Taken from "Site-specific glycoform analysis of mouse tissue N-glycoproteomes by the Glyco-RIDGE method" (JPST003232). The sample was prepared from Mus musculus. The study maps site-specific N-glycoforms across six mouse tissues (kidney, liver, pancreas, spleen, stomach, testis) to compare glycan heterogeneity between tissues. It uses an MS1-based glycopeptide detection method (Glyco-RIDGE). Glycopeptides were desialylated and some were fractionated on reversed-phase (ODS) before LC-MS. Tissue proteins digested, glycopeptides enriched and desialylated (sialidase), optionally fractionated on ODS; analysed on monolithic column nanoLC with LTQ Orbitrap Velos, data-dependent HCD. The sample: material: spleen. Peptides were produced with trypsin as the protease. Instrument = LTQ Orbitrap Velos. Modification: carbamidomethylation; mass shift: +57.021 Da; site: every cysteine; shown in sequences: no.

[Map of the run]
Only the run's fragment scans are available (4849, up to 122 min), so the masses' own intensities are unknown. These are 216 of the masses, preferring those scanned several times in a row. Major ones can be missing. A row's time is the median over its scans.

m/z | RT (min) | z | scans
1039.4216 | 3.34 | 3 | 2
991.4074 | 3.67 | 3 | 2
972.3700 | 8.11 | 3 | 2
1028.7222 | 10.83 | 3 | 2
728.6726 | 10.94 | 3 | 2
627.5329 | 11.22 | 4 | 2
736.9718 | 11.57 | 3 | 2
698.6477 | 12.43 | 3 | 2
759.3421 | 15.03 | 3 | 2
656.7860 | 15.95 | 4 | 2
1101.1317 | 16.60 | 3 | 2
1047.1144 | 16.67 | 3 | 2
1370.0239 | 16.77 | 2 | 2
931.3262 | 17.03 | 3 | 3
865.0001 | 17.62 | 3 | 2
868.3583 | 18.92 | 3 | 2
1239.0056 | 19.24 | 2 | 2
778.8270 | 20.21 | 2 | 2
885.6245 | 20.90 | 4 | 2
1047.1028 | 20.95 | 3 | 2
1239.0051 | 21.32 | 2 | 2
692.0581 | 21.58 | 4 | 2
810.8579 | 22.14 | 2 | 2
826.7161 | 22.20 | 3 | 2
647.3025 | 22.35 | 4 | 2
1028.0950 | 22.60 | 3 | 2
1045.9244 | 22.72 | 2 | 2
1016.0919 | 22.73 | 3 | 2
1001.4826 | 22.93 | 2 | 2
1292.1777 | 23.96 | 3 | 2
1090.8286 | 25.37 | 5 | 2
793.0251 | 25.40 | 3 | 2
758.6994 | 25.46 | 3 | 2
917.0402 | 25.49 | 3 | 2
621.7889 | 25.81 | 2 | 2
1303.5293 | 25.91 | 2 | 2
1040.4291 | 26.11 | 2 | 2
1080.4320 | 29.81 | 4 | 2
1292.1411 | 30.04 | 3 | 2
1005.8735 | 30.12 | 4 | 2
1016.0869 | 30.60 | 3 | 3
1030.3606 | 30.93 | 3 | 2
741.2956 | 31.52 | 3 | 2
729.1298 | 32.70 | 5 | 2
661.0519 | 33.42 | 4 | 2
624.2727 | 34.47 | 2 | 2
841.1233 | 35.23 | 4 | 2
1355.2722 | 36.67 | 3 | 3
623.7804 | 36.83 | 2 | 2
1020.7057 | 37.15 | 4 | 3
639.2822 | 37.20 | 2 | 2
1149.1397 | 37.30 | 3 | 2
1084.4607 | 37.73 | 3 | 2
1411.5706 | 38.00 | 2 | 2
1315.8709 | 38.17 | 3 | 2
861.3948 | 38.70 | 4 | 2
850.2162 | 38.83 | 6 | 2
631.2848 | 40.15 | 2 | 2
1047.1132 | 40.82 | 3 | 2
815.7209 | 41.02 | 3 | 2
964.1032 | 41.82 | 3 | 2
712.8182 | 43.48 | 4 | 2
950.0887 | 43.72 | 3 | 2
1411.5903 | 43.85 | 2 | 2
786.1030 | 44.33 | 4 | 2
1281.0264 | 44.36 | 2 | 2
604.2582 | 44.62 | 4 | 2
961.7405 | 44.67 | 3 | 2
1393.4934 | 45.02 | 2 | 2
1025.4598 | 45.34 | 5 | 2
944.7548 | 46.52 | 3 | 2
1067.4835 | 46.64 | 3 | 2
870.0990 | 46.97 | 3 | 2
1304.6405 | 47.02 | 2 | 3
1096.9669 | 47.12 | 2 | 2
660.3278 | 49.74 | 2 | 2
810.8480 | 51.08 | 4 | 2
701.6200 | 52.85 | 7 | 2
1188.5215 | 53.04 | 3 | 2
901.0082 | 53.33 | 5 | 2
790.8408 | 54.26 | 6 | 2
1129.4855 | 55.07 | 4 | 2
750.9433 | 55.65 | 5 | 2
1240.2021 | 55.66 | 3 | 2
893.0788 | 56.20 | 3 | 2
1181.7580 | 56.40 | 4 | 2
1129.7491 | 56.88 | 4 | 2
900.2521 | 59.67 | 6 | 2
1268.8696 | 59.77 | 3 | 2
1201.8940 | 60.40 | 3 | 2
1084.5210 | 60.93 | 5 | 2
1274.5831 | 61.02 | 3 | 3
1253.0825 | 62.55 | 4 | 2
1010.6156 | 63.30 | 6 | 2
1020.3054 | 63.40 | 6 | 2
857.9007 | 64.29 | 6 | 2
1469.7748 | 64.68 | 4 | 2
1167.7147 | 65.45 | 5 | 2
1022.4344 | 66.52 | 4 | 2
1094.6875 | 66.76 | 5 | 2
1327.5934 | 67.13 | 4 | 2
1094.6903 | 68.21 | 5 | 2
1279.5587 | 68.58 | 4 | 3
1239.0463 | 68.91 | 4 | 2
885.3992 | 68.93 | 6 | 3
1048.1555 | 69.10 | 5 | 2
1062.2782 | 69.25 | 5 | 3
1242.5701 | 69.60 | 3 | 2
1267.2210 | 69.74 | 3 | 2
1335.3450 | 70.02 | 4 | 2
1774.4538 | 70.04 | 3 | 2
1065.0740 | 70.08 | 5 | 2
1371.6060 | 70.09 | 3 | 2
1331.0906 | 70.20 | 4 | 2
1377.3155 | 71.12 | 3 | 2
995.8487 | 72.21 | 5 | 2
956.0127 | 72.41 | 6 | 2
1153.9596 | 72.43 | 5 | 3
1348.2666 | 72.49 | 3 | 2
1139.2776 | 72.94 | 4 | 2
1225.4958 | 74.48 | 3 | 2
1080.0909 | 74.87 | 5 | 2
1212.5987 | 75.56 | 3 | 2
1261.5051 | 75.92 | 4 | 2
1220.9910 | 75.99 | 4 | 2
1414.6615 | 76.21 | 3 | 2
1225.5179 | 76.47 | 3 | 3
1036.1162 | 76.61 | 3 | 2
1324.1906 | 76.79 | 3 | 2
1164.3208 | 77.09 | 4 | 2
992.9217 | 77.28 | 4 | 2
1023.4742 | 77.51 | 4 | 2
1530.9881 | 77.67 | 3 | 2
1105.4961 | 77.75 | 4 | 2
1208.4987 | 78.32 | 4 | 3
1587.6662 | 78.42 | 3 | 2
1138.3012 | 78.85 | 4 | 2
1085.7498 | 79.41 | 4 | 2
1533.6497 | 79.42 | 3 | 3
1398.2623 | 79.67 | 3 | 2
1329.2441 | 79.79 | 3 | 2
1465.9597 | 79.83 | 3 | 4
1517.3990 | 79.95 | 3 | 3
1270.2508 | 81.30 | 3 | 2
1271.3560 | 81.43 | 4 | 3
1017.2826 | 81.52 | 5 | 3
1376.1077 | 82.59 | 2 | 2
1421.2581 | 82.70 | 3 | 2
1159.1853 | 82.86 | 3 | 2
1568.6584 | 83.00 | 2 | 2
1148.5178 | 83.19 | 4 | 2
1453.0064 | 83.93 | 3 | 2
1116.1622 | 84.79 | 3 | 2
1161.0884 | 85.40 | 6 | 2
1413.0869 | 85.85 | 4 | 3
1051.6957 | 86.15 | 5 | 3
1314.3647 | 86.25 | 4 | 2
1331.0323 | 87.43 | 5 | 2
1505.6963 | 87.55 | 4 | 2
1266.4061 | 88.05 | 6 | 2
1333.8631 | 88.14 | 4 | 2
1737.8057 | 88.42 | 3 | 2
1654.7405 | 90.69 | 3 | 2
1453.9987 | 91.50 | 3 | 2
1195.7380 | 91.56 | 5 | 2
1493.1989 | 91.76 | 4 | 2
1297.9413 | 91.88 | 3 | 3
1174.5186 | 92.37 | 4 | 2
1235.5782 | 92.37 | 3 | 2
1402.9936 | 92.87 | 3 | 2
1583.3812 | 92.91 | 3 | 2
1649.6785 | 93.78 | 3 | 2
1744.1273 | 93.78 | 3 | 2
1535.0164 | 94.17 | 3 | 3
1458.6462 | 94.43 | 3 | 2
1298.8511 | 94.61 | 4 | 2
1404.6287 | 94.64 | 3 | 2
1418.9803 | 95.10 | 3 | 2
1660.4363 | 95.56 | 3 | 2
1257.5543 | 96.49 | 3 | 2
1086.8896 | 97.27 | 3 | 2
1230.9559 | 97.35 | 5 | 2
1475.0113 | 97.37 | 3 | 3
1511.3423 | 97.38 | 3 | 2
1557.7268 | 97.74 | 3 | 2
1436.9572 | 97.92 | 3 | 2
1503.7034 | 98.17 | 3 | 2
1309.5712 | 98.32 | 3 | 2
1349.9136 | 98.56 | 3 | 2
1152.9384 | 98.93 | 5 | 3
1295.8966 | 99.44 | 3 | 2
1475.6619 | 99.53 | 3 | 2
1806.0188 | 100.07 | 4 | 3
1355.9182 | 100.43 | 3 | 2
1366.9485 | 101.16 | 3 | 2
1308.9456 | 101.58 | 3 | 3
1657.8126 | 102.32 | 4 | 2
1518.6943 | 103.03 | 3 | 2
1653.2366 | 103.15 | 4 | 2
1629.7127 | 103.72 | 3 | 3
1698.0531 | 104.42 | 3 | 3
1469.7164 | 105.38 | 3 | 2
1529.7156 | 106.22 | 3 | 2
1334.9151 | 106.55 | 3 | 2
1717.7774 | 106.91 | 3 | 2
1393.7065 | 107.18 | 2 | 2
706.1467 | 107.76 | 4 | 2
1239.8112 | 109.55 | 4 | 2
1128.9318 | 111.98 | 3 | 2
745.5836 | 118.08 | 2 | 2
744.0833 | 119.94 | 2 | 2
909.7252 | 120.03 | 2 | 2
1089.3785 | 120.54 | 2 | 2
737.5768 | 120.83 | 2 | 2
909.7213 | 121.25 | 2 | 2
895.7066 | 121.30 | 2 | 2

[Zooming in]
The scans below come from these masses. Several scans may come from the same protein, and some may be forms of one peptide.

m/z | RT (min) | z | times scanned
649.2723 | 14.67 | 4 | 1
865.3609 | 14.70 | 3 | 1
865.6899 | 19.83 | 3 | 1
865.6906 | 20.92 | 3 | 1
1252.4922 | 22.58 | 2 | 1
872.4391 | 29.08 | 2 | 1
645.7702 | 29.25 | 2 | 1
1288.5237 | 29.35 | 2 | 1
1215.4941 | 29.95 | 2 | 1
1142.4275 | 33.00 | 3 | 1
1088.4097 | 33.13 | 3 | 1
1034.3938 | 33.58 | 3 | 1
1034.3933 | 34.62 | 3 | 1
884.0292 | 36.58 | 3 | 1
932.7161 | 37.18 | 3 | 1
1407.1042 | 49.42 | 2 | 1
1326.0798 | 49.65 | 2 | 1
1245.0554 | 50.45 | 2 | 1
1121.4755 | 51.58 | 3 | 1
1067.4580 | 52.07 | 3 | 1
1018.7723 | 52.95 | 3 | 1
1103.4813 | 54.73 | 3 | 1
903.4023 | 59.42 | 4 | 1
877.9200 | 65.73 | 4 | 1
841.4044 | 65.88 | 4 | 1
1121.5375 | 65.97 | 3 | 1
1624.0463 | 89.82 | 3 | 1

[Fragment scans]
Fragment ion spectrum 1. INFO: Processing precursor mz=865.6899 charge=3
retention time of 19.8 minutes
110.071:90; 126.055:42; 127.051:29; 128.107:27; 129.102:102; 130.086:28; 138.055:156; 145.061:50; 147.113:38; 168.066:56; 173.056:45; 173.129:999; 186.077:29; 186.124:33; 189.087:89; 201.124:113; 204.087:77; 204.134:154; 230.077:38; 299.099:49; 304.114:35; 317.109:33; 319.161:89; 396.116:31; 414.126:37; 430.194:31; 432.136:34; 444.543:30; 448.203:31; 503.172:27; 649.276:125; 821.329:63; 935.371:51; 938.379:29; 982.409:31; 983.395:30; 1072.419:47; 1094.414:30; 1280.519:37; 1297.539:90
Plausible peptides:
#1 SLN(deam)GGSDAQESNHPQHNGDSNEDGK, 90%
Peaks accounted for: {"y1+": 147.113, "y2+": 204.134, "y3+": 319.161, "y4+": 448.203, "y6+": 649.276, "y8+": 821.329, "y9+": 935.371, "y12+": 1297.539, "y18++": 982.409, "b2+": 201.124, "b5+": 430.194, "y1-H2O+": 129.102, "y1-NH3+": 130.086, "y2-H2O+": 186.124, "y17-NH3++": 938.379, "b13-H2O+": 1280.519, "a2+": 173.129, "int(GS-H2O)": 127.051, "int(GS)": 145.061, "int(N(deam)G)": 173.056, "int(N(deam)GG)": 230.077, "int(DSN-H2O)": 299.099, "int(DSN)": 317.109, "H immonium": 110.071}

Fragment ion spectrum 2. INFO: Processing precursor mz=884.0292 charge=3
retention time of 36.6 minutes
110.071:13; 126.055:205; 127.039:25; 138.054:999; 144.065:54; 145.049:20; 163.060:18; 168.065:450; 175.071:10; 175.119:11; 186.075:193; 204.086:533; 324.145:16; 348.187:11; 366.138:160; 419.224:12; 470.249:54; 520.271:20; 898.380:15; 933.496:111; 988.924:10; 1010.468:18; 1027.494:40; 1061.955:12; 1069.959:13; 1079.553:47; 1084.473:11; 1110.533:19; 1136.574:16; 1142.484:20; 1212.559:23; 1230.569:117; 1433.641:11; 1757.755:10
Plausible peptides: none found

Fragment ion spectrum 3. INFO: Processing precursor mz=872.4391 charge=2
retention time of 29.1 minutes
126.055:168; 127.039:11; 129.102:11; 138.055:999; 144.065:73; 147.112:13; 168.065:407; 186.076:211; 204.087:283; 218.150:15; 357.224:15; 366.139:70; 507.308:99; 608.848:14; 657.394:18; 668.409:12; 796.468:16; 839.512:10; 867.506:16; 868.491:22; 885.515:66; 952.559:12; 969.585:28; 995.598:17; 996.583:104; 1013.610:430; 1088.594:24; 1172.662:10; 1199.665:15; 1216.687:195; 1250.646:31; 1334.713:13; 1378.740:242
Plausible peptides:
#1 RVTPTLQAK with O-linked sugar of composition HexNAc2Hex2 (+730.264 Da); the site is not settled, 90%
Peaks accounted for: {"y1+": 147.112, "y2+": 218.150, "y6+": 657.394, "b3+": 357.224, "b6+": 668.409, "b7+": 796.468, "b8+": 867.506, "y1-H2O+": 129.102, "a8+": 839.512, "HexNAc fragment oxonium": 138.055, "HexNAc fragment oxonium": 144.065, "HexNAc-2H2O oxonium": 168.065, "HexNAc-H2O oxonium": 186.076, "HexNAc oxonium": 204.087, "HexHexNAc oxonium": 366.139, "Y0++": 507.308, "Y1++": 608.848, "Y0+": 1013.610, "Y1+": 1216.687}

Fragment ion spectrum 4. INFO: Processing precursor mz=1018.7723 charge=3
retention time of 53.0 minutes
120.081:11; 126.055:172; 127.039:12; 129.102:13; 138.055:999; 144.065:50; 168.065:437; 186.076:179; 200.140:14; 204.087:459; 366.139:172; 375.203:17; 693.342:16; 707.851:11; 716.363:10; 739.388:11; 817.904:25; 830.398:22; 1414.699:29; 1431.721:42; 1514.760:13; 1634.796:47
Plausible peptides:
#1 NLFLN(HexNAc4Hex5)HSETASAK, 90%
Peaks accounted for: {"y7+": 693.342, "y8+": 830.398, "b3+": 375.203, "b6+": 739.388, "y1-H2O+": 129.102, "a2+": 200.140, "HexNAc fragment oxonium": 138.055, "HexNAc fragment oxonium": 144.065, "HexNAc-2H2O oxonium": 168.065, "HexNAc-H2O oxonium": 186.076, "HexNAc oxonium": 204.087, "HexHexNAc oxonium": 366.139, "Y0++": 716.363, "Y1++": 817.904, "Y0+": 1431.721, "Y1+": 1634.796, "F immonium": 120.081}

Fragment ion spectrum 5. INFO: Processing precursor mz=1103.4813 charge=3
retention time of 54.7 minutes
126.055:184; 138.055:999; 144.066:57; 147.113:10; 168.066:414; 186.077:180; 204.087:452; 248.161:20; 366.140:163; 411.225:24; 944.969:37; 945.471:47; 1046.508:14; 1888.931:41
Plausible peptides:
#1 TIEQERN(HexNAc4Hex5)ASFVYTK, 90%
Peaks accounted for: {"y1+": 147.113, "y2+": 248.161, "y3+": 411.225, "HexNAc fragment oxonium": 138.055, "HexNAc fragment oxonium": 144.066, "HexNAc-2H2O oxonium": 168.066, "HexNAc-H2O oxonium": 186.077, "HexNAc oxonium": 204.087, "HexHexNAc oxonium": 366.140, "Y1++": 944.969, "Y2++": 1046.508, "Y1+": 1888.931, "Y1++ iso1": 945.471}

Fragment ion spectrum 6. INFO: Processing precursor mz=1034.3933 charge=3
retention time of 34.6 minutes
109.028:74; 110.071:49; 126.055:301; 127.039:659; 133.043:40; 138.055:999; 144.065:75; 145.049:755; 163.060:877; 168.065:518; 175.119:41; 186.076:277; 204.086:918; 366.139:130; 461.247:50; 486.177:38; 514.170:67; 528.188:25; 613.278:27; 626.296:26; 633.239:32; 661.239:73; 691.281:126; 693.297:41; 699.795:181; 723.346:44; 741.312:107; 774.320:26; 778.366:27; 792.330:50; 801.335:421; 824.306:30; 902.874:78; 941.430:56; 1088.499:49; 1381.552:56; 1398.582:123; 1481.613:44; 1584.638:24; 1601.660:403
Plausible peptides:
#1 SECHFYN(HexNAc2Hex8)GTQR, 90%
Peaks accounted for: {"y1+": 175.119, "y4+": 461.247, "b4+": 514.170, "b5+": 661.239, "b6+": 824.306, "a4+": 486.177, "HexNAc fragment oxonium": 138.055, "HexNAc fragment oxonium": 144.065, "HexNAc-2H2O oxonium": 168.065, "HexNAc-H2O oxonium": 186.076, "HexNAc oxonium": 204.086, "HexHexNAc oxonium": 366.139, "Hex2HexNAc oxonium": 528.188, "Y0++": 699.795, "Y1++": 801.335, "Y2++": 902.874, "Y0+": 1398.582, "Y1+": 1601.660, "H immonium": 110.071, "C(cam) immonium": 133.043}

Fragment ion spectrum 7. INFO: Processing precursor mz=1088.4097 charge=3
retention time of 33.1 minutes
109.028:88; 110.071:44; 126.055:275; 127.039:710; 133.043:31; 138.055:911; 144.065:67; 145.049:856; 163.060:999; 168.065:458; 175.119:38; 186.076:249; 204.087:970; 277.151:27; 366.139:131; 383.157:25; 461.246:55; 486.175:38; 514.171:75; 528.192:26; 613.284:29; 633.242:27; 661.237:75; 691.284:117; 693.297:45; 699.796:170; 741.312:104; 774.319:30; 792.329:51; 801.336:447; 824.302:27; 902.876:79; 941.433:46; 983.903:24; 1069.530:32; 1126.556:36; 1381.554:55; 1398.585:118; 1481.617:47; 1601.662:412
Plausible peptides:
#1 SECHFYN(HexNAc2Hex9)GTQR, 90%
Peaks accounted for: {"y1+": 175.119, "y4+": 461.246, "b4+": 514.171, "b5+": 661.237, "b6+": 824.302, "a4+": 486.175, "a5+": 633.242, "HexNAc fragment oxonium": 138.055, "HexNAc fragment oxonium": 144.065, "HexNAc-2H2O oxonium": 168.065, "HexNAc-H2O oxonium": 186.076, "HexNAc oxonium": 204.087, "HexHexNAc oxonium": 366.139, "Hex2HexNAc oxonium": 528.192, "Y0++": 699.796, "Y1++": 801.336, "Y2++": 902.876, "Y3++": 983.903, "Y0+": 1398.585, "Y1+": 1601.662, "H immonium": 110.071, "C(cam) immonium": 133.043}

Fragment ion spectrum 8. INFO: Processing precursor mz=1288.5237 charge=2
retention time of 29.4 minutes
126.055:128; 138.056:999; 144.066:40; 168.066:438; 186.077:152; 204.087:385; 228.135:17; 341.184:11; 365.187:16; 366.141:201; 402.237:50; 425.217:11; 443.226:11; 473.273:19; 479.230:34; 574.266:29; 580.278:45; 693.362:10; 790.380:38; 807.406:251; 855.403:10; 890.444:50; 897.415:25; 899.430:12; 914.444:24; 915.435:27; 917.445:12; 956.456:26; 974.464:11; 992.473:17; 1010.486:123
Plausible peptides:
#1 NLTNMSK carrying about 1769 Da of N-glycan of unsettled composition, 90%
Peaks accounted for: {"y3+": 365.187, "y4+": 479.230, "y5+": 580.278, "y6+": 693.362, "b2+": 228.135, "b4+": 443.226, "b5+": 574.266, "b4-H2O+": 425.217, "HexNAc fragment oxonium": 138.056, "HexNAc fragment oxonium": 144.066, "HexNAc-2H2O oxonium": 168.066, "HexNAc-H2O oxonium": 186.077, "HexNAc oxonium": 204.087, "HexHexNAc oxonium": 366.141, "Y0+": 807.406, "Y1+": 1010.486}

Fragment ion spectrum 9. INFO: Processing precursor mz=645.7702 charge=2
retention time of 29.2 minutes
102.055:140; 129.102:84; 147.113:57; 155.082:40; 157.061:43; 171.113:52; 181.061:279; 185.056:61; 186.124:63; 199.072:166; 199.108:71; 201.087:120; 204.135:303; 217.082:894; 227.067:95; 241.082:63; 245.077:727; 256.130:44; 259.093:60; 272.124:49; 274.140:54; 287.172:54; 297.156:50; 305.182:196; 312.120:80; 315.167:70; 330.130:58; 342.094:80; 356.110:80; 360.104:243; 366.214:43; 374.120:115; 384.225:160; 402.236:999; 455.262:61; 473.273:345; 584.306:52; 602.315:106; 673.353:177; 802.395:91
Plausible peptides:
#1 DEDEEAEAPTGK, 99%
Peaks accounted for: {"y1+": 147.113, "y2+": 204.135, "y3+": 305.182, "y4+": 402.236, "y5+": 473.273, "y6+": 602.315, "y7+": 673.353, "y8+": 802.395, "b2+": 245.077, "b3+": 360.104, "y1-H2O+": 129.102, "y2-H2O+": 186.124, "y3-H2O+": 287.172, "y4-H2O+": 384.225, "y5-H2O+": 455.262, "y6-H2O+": 584.306, "b2-H2O+": 227.067, "b3-H2O+": 342.094, "a2+": 217.082, "int(PT-CO)": 171.113, "int(PT)": 199.108, "int(EA)": 201.087, "int(EE-H2O)": 241.082, "int(PTG)": 256.130, "int(EE)": 259.093, "int(AEA)": 272.124, "int(EEA-H2O)": 312.120, "int(EEA)": 330.130, "int(EDE-H2O)": 356.110, "int(EDE)": 374.120, "E immonium": 102.055}

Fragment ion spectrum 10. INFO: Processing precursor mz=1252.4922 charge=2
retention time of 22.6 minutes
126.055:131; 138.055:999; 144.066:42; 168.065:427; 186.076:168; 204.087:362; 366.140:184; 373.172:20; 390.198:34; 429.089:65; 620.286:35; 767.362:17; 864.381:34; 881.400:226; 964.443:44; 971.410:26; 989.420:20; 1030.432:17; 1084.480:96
Plausible peptides:
#1 N(HexNAc4Hex5)FTENEK, 90%
Peaks accounted for: {"y3+": 390.198, "y5+": 620.286, "y6+": 767.362, "y3-NH3+": 373.172, "HexNAc fragment oxonium": 138.055, "HexNAc fragment oxonium": 144.066, "HexNAc-2H2O oxonium": 168.065, "HexNAc-H2O oxonium": 186.076, "HexNAc oxonium": 204.087, "HexHexNAc oxonium": 366.140, "Y0+": 881.400, "Y1+": 1084.480}

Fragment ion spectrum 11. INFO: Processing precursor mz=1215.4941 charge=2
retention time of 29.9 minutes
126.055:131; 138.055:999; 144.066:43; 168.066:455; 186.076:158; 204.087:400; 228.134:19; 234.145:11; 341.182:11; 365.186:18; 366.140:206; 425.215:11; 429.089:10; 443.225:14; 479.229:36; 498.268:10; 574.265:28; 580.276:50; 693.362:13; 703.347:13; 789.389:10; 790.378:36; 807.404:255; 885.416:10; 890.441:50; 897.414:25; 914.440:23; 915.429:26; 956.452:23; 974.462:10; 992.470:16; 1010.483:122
Plausible peptides:
#1 NLTNMSK and an N-glycan of composition HexNAc4Hex5 (+1622.582 Da), position not fixed by the fragments, 90%
Peaks accounted for: {"y2+": 234.145, "y3+": 365.186, "y4+": 479.229, "y5+": 580.276, "y6+": 693.362, "b2+": 228.134, "b4+": 443.225, "b5+": 574.265, "b4-H2O+": 425.215, "HexNAc fragment oxonium": 138.055, "HexNAc fragment oxonium": 144.066, "HexNAc-2H2O oxonium": 168.066, "HexNAc-H2O oxonium": 186.076, "HexNAc oxonium": 204.087, "HexHexNAc oxonium": 366.140, "Y0+": 807.404, "Y1+": 1010.483}

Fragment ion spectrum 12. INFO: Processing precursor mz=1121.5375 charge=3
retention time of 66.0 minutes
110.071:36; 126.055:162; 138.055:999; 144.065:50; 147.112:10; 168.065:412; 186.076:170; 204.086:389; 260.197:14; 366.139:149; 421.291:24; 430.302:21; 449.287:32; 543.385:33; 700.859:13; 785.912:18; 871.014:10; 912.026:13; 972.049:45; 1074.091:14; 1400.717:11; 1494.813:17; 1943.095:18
Plausible peptides: no reliable match

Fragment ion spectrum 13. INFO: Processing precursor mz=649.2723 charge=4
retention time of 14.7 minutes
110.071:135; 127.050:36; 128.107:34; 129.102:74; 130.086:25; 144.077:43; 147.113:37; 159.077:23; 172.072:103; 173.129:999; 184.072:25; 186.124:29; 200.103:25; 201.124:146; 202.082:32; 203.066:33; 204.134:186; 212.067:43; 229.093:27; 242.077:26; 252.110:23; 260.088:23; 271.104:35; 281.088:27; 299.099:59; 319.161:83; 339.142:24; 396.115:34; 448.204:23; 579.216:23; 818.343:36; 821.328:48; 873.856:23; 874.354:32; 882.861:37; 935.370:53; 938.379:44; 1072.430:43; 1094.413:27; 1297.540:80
Compared with scan 1, the neutral mass is about 0.99 Da lighter. Shared peaks include that scan's b2+, y1+, y2+, y3+, y4+, y8+ and y9+.
Plausible peptides:
#1 SLNGGSDAQESNHPQHNGDSNEDGK, 90%
Peaks accounted for: {"y1+": 147.113, "y2+": 204.134, "y3+": 319.161, "y4+": 448.204, "y8+": 821.328, "y9+": 935.370, "y10+": 1072.430, "y15++": 818.343, "y16++": 882.861, "b2+": 201.124, "b13+": 1297.540, "y1-H2O+": 129.102, "y1-NH3+": 130.086, "y2-H2O+": 186.124, "y16-H2O++": 873.856, "y16-NH3++": 874.354, "y17-NH3++": 938.379, "a2+": 173.129, "int(NG-CO)": 144.077, "int(NG)": 172.072, "int(SN-H2O)": 184.072, "int(AQ)": 200.103, "int(SN)": 202.082, "int(SD)": 203.066, "int(NGG)": 229.093, "int(GSD-H2O)": 242.077, "int(NH)": 252.110, "int(GSD)": 260.088, "int(SNH)": 339.142, "H immonium": 110.071}

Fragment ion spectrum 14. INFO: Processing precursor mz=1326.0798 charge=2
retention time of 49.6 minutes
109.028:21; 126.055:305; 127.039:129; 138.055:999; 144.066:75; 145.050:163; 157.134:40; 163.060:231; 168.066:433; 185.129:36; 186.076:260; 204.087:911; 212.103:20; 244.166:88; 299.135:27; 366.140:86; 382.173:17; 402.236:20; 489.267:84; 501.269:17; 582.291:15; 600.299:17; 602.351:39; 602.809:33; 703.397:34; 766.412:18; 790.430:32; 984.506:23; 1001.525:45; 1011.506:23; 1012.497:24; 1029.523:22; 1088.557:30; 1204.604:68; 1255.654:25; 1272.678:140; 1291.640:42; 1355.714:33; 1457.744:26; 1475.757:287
Plausible peptides:
#1 ALSPN(HexNAc2Hex6)STISSAPK, 90%
Peaks accounted for: {"y2+": 244.166, "y4+": 402.236, "y5+": 489.267, "y6+": 602.351, "y7+": 703.397, "y8+": 790.430, "y10+": 1001.525, "y10++": 501.269, "y11+": 1088.557, "b2+": 185.129, "b11+": 1029.523, "y10-NH3+": 984.506, "b8-H2O+": 766.412, "b11-H2O+": 1011.506, "b11-NH3+": 1012.497, "a2+": 157.134, "HexNAc fragment oxonium": 138.055, "HexNAc fragment oxonium": 144.066, "HexNAc-2H2O oxonium": 168.066, "HexNAc-H2O oxonium": 186.076, "HexNAc oxonium": 204.087, "HexHexNAc oxonium": 366.140, "Y0+": 1272.678, "Y1+": 1475.757, "int(PN)": 212.103, "int(SPN)": 299.135, "int(PNSTIS)": 600.299}

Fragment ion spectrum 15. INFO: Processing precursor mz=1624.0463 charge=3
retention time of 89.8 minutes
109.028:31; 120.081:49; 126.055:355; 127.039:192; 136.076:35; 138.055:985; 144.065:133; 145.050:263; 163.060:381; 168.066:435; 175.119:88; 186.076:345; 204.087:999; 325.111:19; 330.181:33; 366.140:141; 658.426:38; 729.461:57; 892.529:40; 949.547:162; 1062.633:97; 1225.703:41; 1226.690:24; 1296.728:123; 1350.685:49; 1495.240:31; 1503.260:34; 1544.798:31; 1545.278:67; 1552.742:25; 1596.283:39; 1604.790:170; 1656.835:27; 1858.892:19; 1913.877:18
Plausible peptides:
#1 VTFIN(HexNAc2Hex9)TTRVDSDMNDAYLGYASAVILR, 90%
Peaks accounted for: {"y1+": 175.119, "y6+": 658.426, "y7+": 729.461, "y8+": 892.529, "y9+": 949.547, "y10+": 1062.633, "y11+": 1225.703, "y12+": 1296.728, "y15+": 1656.835, "y17+": 1858.892, "b3-H2O+": 330.181, "HexNAc fragment oxonium": 138.055, "HexNAc fragment oxonium": 144.065, "HexNAc-2H2O oxonium": 168.066, "HexNAc-H2O oxonium": 186.076, "HexNAc oxonium": 204.087, "HexHexNAc oxonium": 366.140, "Y0++": 1503.260, "Y1++": 1604.790, "F immonium": 120.081, "Y immonium": 136.076}

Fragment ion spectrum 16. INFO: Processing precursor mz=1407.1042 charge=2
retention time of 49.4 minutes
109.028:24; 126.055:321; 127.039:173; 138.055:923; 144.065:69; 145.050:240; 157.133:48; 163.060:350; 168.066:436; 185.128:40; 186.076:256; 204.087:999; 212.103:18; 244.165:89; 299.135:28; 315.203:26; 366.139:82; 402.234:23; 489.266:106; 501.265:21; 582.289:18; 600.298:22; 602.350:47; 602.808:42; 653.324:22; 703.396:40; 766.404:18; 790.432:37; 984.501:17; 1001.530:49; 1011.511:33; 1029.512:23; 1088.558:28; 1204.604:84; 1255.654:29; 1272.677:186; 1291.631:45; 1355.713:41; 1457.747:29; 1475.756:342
Plausible peptides:
#1 ALSPN(HexNAc2Hex7)STISSAPK, 90%
Peaks accounted for: {"y2+": 244.165, "y3+": 315.203, "y4+": 402.234, "y5+": 489.266, "y6+": 602.350, "y7+": 703.396, "y8+": 790.432, "y10+": 1001.530, "y10++": 501.265, "y11+": 1088.558, "b2+": 185.128, "b11+": 1029.512, "y10-NH3+": 984.501, "b7-H2O+": 653.324, "b8-H2O+": 766.404, "b11-H2O+": 1011.511, "a2+": 157.133, "HexNAc fragment oxonium": 138.055, "HexNAc fragment oxonium": 144.065, "HexNAc-2H2O oxonium": 168.066, "HexNAc-H2O oxonium": 186.076, "HexNAc oxonium": 204.087, "HexHexNAc oxonium": 366.139, "Y0+": 1272.677, "Y1+": 1475.756, "int(PN)": 212.103, "int(SPN)": 299.135, "int(PNSTIS)": 600.298}

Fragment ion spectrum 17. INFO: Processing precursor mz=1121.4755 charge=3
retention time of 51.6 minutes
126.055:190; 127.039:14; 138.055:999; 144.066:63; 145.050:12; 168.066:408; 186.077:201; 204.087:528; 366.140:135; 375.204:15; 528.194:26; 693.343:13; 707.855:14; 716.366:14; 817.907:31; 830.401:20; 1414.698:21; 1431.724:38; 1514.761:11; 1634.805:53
Plausible peptides:
#1 NLFLNHSETASAK with an N-glycan of about 1931 Da, composition not settled, 90%
Peaks accounted for: {"y7+": 693.343, "y8+": 830.401, "b3+": 375.204, "HexNAc fragment oxonium": 138.055, "HexNAc fragment oxonium": 144.066, "HexNAc-2H2O oxonium": 168.066, "HexNAc-H2O oxonium": 186.077, "HexNAc oxonium": 204.087, "HexHexNAc oxonium": 366.140, "Hex2HexNAc oxonium": 528.194, "Y0++": 716.366, "Y1++": 817.907, "Y0+": 1431.724, "Y1+": 1634.805}

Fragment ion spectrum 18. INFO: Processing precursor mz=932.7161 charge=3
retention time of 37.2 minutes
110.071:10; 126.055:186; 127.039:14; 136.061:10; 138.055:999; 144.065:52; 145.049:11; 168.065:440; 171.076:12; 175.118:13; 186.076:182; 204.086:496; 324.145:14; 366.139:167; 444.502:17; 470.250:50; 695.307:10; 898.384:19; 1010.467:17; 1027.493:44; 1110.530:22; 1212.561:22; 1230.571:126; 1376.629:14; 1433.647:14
Plausible peptides:
#1 EN(HexNAc4Hex5Fuc1)NSIHWK, 90%
Peaks accounted for: {"y3+": 470.250, "b6+": 695.307, "HexNAc fragment oxonium": 138.055, "HexNAc fragment oxonium": 144.065, "HexNAc-2H2O oxonium": 168.065, "HexNAc-H2O oxonium": 186.076, "HexNAc oxonium": 204.086, "HexHexNAc oxonium": 366.139, "Y0+": 1027.493, "Y1+": 1230.571, "Y1+Fuc+": 1376.629, "Y2+": 1433.647, "int(HW)": 324.145, "H immonium": 110.071}

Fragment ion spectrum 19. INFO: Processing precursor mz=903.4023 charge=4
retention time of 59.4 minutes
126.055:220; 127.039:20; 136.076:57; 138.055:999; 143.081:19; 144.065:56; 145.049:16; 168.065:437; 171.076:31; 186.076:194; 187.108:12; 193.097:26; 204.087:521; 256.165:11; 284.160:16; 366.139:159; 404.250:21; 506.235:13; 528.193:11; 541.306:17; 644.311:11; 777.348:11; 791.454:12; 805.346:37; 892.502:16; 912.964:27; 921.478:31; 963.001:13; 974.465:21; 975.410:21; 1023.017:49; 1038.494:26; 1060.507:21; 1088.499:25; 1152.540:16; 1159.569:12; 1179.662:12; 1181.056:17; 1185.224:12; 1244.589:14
Plausible peptides:
#1 SVAQNYSSITHLHSIGK with an N-glycan of about 1769 Da, composition not settled, 90%
Peaks accounted for: {"y4+": 404.250, "y5+": 541.306, "y7+": 791.454, "y8+": 892.502, "y11+": 1179.662, "b2+": 187.108, "HexNAc fragment oxonium": 138.055, "HexNAc fragment oxonium": 144.065, "HexNAc-2H2O oxonium": 168.065, "HexNAc-H2O oxonium": 186.076, "HexNAc oxonium": 204.087, "HexHexNAc oxonium": 366.139, "Hex2HexNAc oxonium": 528.193, "Y0++": 921.478, "Y1++": 1023.017, "Y immonium": 136.076}

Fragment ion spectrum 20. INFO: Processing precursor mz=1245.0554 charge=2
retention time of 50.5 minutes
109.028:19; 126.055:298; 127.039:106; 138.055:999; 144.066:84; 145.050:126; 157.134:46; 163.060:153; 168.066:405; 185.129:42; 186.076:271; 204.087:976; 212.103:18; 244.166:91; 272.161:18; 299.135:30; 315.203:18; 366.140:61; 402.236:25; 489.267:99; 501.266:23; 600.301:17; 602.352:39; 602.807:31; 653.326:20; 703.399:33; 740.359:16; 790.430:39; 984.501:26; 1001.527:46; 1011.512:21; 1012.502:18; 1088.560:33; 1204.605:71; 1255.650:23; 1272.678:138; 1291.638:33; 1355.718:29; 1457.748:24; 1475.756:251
Plausible peptides:
#1 ALSPN(HexNAc2Hex5)STISSAPK, 90%
Peaks accounted for: {"y2+": 244.166, "y3+": 315.203, "y4+": 402.236, "y5+": 489.267, "y6+": 602.352, "y7+": 703.399, "y8+": 790.430, "y10+": 1001.527, "y10++": 501.266, "y11+": 1088.560, "b2+": 185.129, "b3+": 272.161, "y10-NH3+": 984.501, "b7-H2O+": 653.326, "b11-H2O+": 1011.512, "b11-NH3+": 1012.502, "a2+": 157.134, "HexNAc fragment oxonium": 138.055, "HexNAc fragment oxonium": 144.066, "HexNAc-2H2O oxonium": 168.066, "HexNAc-H2O oxonium": 186.076, "HexNAc oxonium": 204.087, "HexHexNAc oxonium": 366.140, "Y0+": 1272.678, "Y1+": 1475.756, "int(PN)": 212.103, "int(SPN)": 299.135, "int(PNSTIS)": 600.301}

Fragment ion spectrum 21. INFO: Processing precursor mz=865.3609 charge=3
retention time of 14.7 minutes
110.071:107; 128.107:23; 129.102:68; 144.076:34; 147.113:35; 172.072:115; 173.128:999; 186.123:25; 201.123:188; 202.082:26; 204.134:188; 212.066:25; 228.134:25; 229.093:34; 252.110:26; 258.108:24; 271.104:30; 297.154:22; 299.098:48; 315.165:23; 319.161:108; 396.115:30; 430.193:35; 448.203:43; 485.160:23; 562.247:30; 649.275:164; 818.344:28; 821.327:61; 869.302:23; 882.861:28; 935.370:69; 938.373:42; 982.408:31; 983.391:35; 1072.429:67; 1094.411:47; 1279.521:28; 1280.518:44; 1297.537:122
Same neutral mass as scan 13, in a different charge state and at about the same time. Recurring here: scan 13's y2+, y3+, y4+, y8+, y9+, y10+, y15++ and y16++.
Plausible peptides:
#1 SLNGGSDAQESNHPQHNGDSNEDGK, 99%
Peaks accounted for: {"y1+": 147.113, "y2+": 204.134, "y3+": 319.161, "y4+": 448.203, "y5+": 562.247, "y6+": 649.275, "y8+": 821.327, "y9+": 935.370, "y10+": 1072.429, "y15++": 818.344, "y16++": 882.861, "y18++": 982.408, "b2+": 201.123, "b3+": 315.165, "b13+": 1297.537, "y1-H2O+": 129.102, "y2-H2O+": 186.123, "y4-H2O+": 430.193, "y17-NH3++": 938.373, "b3-H2O+": 297.154, "b13-H2O+": 1279.521, "b13-NH3+": 1280.518, "a2+": 173.128, "int(NG-CO)": 144.076, "int(NG)": 172.072, "int(SN)": 202.082, "int(LN)": 228.134, "int(NGG)": 229.093, "int(NH)": 252.110, "int(QE)": 258.108, "H immonium": 110.071}

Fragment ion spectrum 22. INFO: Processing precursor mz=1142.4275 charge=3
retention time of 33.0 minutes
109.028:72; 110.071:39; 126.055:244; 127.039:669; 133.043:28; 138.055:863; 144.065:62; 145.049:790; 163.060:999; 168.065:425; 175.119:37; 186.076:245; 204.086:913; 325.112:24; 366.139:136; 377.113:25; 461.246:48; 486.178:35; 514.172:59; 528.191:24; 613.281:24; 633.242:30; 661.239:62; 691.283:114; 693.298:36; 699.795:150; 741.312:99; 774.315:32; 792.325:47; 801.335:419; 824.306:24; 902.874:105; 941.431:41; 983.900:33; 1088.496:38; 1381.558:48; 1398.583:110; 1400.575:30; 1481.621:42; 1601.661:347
Plausible peptides:
#1 SECHFYN(HexNAc2Hex10)GTQR, 90%
Peaks accounted for: {"y1+": 175.119, "y4+": 461.246, "b3+": 377.113, "b4+": 514.172, "b5+": 661.239, "b6+": 824.306, "a4+": 486.178, "a5+": 633.242, "HexNAc fragment oxonium": 138.055, "HexNAc fragment oxonium": 144.065, "HexNAc-2H2O oxonium": 168.065, "HexNAc-H2O oxonium": 186.076, "HexNAc oxonium": 204.086, "HexHexNAc oxonium": 366.139, "Hex2HexNAc oxonium": 528.191, "Y0++": 699.795, "Y1++": 801.335, "Y2++": 902.874, "Y3++": 983.900, "Y0+": 1398.583, "Y1+": 1601.661, "H immonium": 110.071, "C(cam) immonium": 133.043}

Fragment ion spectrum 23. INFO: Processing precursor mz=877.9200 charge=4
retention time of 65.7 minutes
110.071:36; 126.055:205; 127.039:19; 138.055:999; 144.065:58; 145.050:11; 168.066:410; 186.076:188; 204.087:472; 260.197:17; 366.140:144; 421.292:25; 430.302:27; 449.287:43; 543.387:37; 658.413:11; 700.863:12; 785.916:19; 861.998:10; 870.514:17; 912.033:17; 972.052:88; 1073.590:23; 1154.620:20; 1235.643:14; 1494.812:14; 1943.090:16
Plausible peptides:
#1 VVLHPNHSVVDIGLIK plus an N-glycan near 1769 Da; its composition is open, 90%
Peaks accounted for: {"y2+": 260.197, "y4+": 430.302, "y5+": 543.387, "y6+": 658.413, "b4+": 449.287, "a4+": 421.292, "HexNAc fragment oxonium": 138.055, "HexNAc fragment oxonium": 144.065, "HexNAc-2H2O oxonium": 168.066, "HexNAc-H2O oxonium": 186.076, "HexNAc oxonium": 204.087, "HexHexNAc oxonium": 366.140, "Y0++": 870.514, "Y1++": 972.052, "Y2++": 1073.590, "Y3++": 1154.620, "Y4++": 1235.643, "Y1+": 1943.090, "H immonium": 110.071}

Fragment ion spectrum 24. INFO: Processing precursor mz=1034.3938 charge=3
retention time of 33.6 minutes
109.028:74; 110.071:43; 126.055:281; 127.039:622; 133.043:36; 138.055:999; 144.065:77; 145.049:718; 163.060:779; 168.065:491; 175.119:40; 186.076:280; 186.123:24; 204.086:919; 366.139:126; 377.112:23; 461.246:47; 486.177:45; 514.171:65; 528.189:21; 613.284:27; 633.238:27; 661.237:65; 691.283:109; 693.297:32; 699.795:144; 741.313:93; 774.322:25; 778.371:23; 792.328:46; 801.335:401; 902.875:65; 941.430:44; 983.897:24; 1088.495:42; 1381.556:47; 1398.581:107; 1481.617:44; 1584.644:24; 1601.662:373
Plausible peptides:
#1 SECHFYN(HexNAc2Hex8)GTQR, 90%
Peaks accounted for: {"y1+": 175.119, "y4+": 461.246, "b3+": 377.112, "b4+": 514.171, "b5+": 661.237, "a4+": 486.177, "HexNAc fragment oxonium": 138.055, "HexNAc fragment oxonium": 144.065, "HexNAc-2H2O oxonium": 168.065, "HexNAc-H2O oxonium": 186.076, "HexNAc oxonium": 204.086, "HexHexNAc oxonium": 366.139, "Hex2HexNAc oxonium": 528.189, "Y0++": 699.795, "Y1++": 801.335, "Y2++": 902.875, "Y3++": 983.897, "Y0+": 1398.581, "Y1+": 1601.662, "H immonium": 110.071, "C(cam) immonium": 133.043}

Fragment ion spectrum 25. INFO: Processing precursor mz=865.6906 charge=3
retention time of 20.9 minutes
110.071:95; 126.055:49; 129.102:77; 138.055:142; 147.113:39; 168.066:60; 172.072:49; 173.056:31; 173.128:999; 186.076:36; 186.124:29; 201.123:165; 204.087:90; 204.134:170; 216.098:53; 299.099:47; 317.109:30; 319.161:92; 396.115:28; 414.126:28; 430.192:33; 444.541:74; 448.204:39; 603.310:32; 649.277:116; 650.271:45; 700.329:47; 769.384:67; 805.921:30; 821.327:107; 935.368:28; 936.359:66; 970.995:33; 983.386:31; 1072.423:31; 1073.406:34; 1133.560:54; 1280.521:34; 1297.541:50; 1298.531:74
Plausible peptides:
#1 SLN(deam)GGSDAQESNHPQHNGDSNEDGK, 45%
#2 SLNGGSDAQESNHPQHN(deam)GDSNEDGK, 30%
#3 another sequence or form, 25%
Positional isomers that this scan does not fully resolve.
Fragments explained for the leading candidate: {"y1+": 147.113, "y2+": 204.134, "y3+": 319.161, "y4+": 448.204, "y6+": 649.277, "y8+": 821.327, "y9+": 935.368, "y10+": 1072.423, "y12+": 1297.541, "b2+": 201.123, "b5+": 430.192, "b13+": 1298.531, "y1-H2O+": 129.102, "y2-H2O+": 186.124, "b13-H2O+": 1280.521, "a2+": 173.128, "int(NG)": 172.072, "int(N(deam)G)": 173.056, "int(DSN-H2O)": 299.099, "int(DSN)": 317.109, "H immonium": 110.071}

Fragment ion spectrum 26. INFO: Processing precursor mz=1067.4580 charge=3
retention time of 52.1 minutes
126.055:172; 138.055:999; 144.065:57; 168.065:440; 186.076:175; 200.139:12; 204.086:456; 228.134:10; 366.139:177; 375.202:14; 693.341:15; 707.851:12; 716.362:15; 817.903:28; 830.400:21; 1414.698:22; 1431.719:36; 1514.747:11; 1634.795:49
Plausible peptides:
#1 NLFLNHSETASAK, glycosylated (about 1769 Da of glycan, composition uncertain), 90%
Peaks accounted for: {"y7+": 693.341, "y8+": 830.400, "b2+": 228.134, "b3+": 375.202, "a2+": 200.139, "HexNAc fragment oxonium": 138.055, "HexNAc fragment oxonium": 144.065, "HexNAc-2H2O oxonium": 168.065, "HexNAc-H2O oxonium": 186.076, "HexNAc oxonium": 204.086, "HexHexNAc oxonium": 366.139, "Y0++": 716.362, "Y1++": 817.903, "Y0+": 1431.719, "Y1+": 1634.795}

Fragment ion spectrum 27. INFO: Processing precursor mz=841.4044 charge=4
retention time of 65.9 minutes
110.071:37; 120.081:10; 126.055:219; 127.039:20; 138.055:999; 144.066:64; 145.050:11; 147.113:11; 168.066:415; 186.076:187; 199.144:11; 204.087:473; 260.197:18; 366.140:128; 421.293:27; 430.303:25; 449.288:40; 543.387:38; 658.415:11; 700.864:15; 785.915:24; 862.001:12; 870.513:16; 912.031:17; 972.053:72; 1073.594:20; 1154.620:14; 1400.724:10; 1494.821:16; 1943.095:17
Plausible peptides:
#1 VVLHPN(HexNAc4Hex5)HSVVDIGLIK, 90%
Peaks accounted for: {"y1+": 147.113, "y2+": 260.197, "y4+": 430.303, "y5+": 543.387, "y6+": 658.415, "b2+": 199.144, "b4+": 449.288, "a4+": 421.293, "HexNAc fragment oxonium": 138.055, "HexNAc fragment oxonium": 144.066, "HexNAc-2H2O oxonium": 168.066, "HexNAc-H2O oxonium": 186.076, "HexNAc oxonium": 204.087, "HexHexNAc oxonium": 366.140, "Y0++": 870.513, "Y1++": 972.053, "Y2++": 1073.594, "Y3++": 1154.620, "Y1+": 1943.095, "H immonium": 110.071}

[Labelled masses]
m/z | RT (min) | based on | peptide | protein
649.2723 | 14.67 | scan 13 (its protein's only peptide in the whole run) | SLNGGSDAQESNHPQHNGDSNEDGK | Psip1 (rests on one peptide)
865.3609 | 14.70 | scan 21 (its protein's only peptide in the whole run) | SLNGGSDAQESNHPQHNGDSNEDGK | Psip1 (rests on one peptide)
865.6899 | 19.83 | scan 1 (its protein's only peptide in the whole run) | SLN(deam)GGSDAQESNHPQHNGDSNEDGK | Psip1 (rests on one peptide)
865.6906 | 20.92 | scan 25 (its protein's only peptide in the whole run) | SLN(deam)GGSDAQESNHPQHNGDSNEDGK (only a guess) | Psip1, if the peptide is right (rests on one peptide)
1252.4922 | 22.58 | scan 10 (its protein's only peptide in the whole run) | N(HexNAc4Hex5)FTENEK | Ggh (rests on one peptide)
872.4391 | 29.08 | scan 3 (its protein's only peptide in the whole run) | RVTPTLQAK + O-linked sugar of composition HexNAc2Hex2 (+730.264 Da) (site open) | Ig delta chain C region membrane-bound form (P01882) (rests on one peptide)
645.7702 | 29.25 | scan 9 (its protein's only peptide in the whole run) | DEDEEAEAPTGK | Ptma (rests on one peptide)
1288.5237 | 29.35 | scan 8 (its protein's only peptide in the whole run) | NLTNMSK, glycosylated (about 1769 Da of glycan, composition uncertain) | Itih1 (rests on one peptide)
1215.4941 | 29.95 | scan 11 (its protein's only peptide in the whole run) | NLTNMSK plus an N-glycan of composition HexNAc4Hex5 (+1622.582 Da), site not determined | Itih1 (rests on one peptide)
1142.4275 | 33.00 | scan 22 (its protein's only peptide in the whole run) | SECHFYN(HexNAc2Hex10)GTQR | H2-Eb1 (or a close relative) (rests on one peptide)
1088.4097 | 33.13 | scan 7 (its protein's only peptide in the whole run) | SECHFYN(HexNAc2Hex9)GTQR | H2-Eb1 (or a close relative) (rests on one peptide)
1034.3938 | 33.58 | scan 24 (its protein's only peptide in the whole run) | SECHFYN(HexNAc2Hex8)GTQR | H2-Eb1 (or a close relative) (rests on one peptide)
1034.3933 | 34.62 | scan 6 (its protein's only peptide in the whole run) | SECHFYN(HexNAc2Hex8)GTQR | H2-Eb1 (or a close relative) (rests on one peptide)
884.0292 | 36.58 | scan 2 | no label | -
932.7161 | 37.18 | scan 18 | EN(HexNAc4Hex5Fuc1)NSIHWK | Mug1
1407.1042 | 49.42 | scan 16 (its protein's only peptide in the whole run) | ALSPN(HexNAc2Hex7)STISSAPK | Sun2 (rests on one peptide)
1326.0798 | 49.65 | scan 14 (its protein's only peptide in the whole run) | ALSPN(HexNAc2Hex6)STISSAPK | Sun2 (rests on one peptide)
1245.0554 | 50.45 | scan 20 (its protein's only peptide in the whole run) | ALSPN(HexNAc2Hex5)STISSAPK | Sun2 (rests on one peptide)
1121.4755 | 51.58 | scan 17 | NLFLNHSETASAK plus an N-glycan near 1931 Da; its composition is open | Hp
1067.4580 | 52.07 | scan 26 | NLFLNHSETASAK carrying about 1769 Da of N-glycan of unsettled composition | Hp
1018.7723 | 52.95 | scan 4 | NLFLN(HexNAc4Hex5)HSETASAK | Hp
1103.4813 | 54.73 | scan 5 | TIEQERN(HexNAc4Hex5)ASFVYTK | Mug1
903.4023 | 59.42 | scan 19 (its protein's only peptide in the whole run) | SVAQNYSSITHLHSIGK with an N-glycan of about 1769 Da, composition not settled | Cpm (rests on one peptide)
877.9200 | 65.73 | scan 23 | VVLHPNHSVVDIGLIK plus an N-glycan near 1769 Da; its composition is open | Hp
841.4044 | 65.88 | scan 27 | VVLHPN(HexNAc4Hex5)HSVVDIGLIK | Hp
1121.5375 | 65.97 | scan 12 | no label | -
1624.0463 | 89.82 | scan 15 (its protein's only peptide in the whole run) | VTFIN(HexNAc2Hex9)TTRVDSDMNDAYLGYASAVILR | Itgam (rests on one peptide)

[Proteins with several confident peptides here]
- Scans 4, 17, 23, 26 and 27: 2 peptides of Haptoglobin (Hp, Q61646). These scans cover residues 144-156 and 177-192 of its 347 residues.
- Scans 5 and 18: 2 peptides of Murinoglobulin-1 (Mug1, P28665). These scans cover residues 1136-1149 and 1179-1186 of its 1476 residues.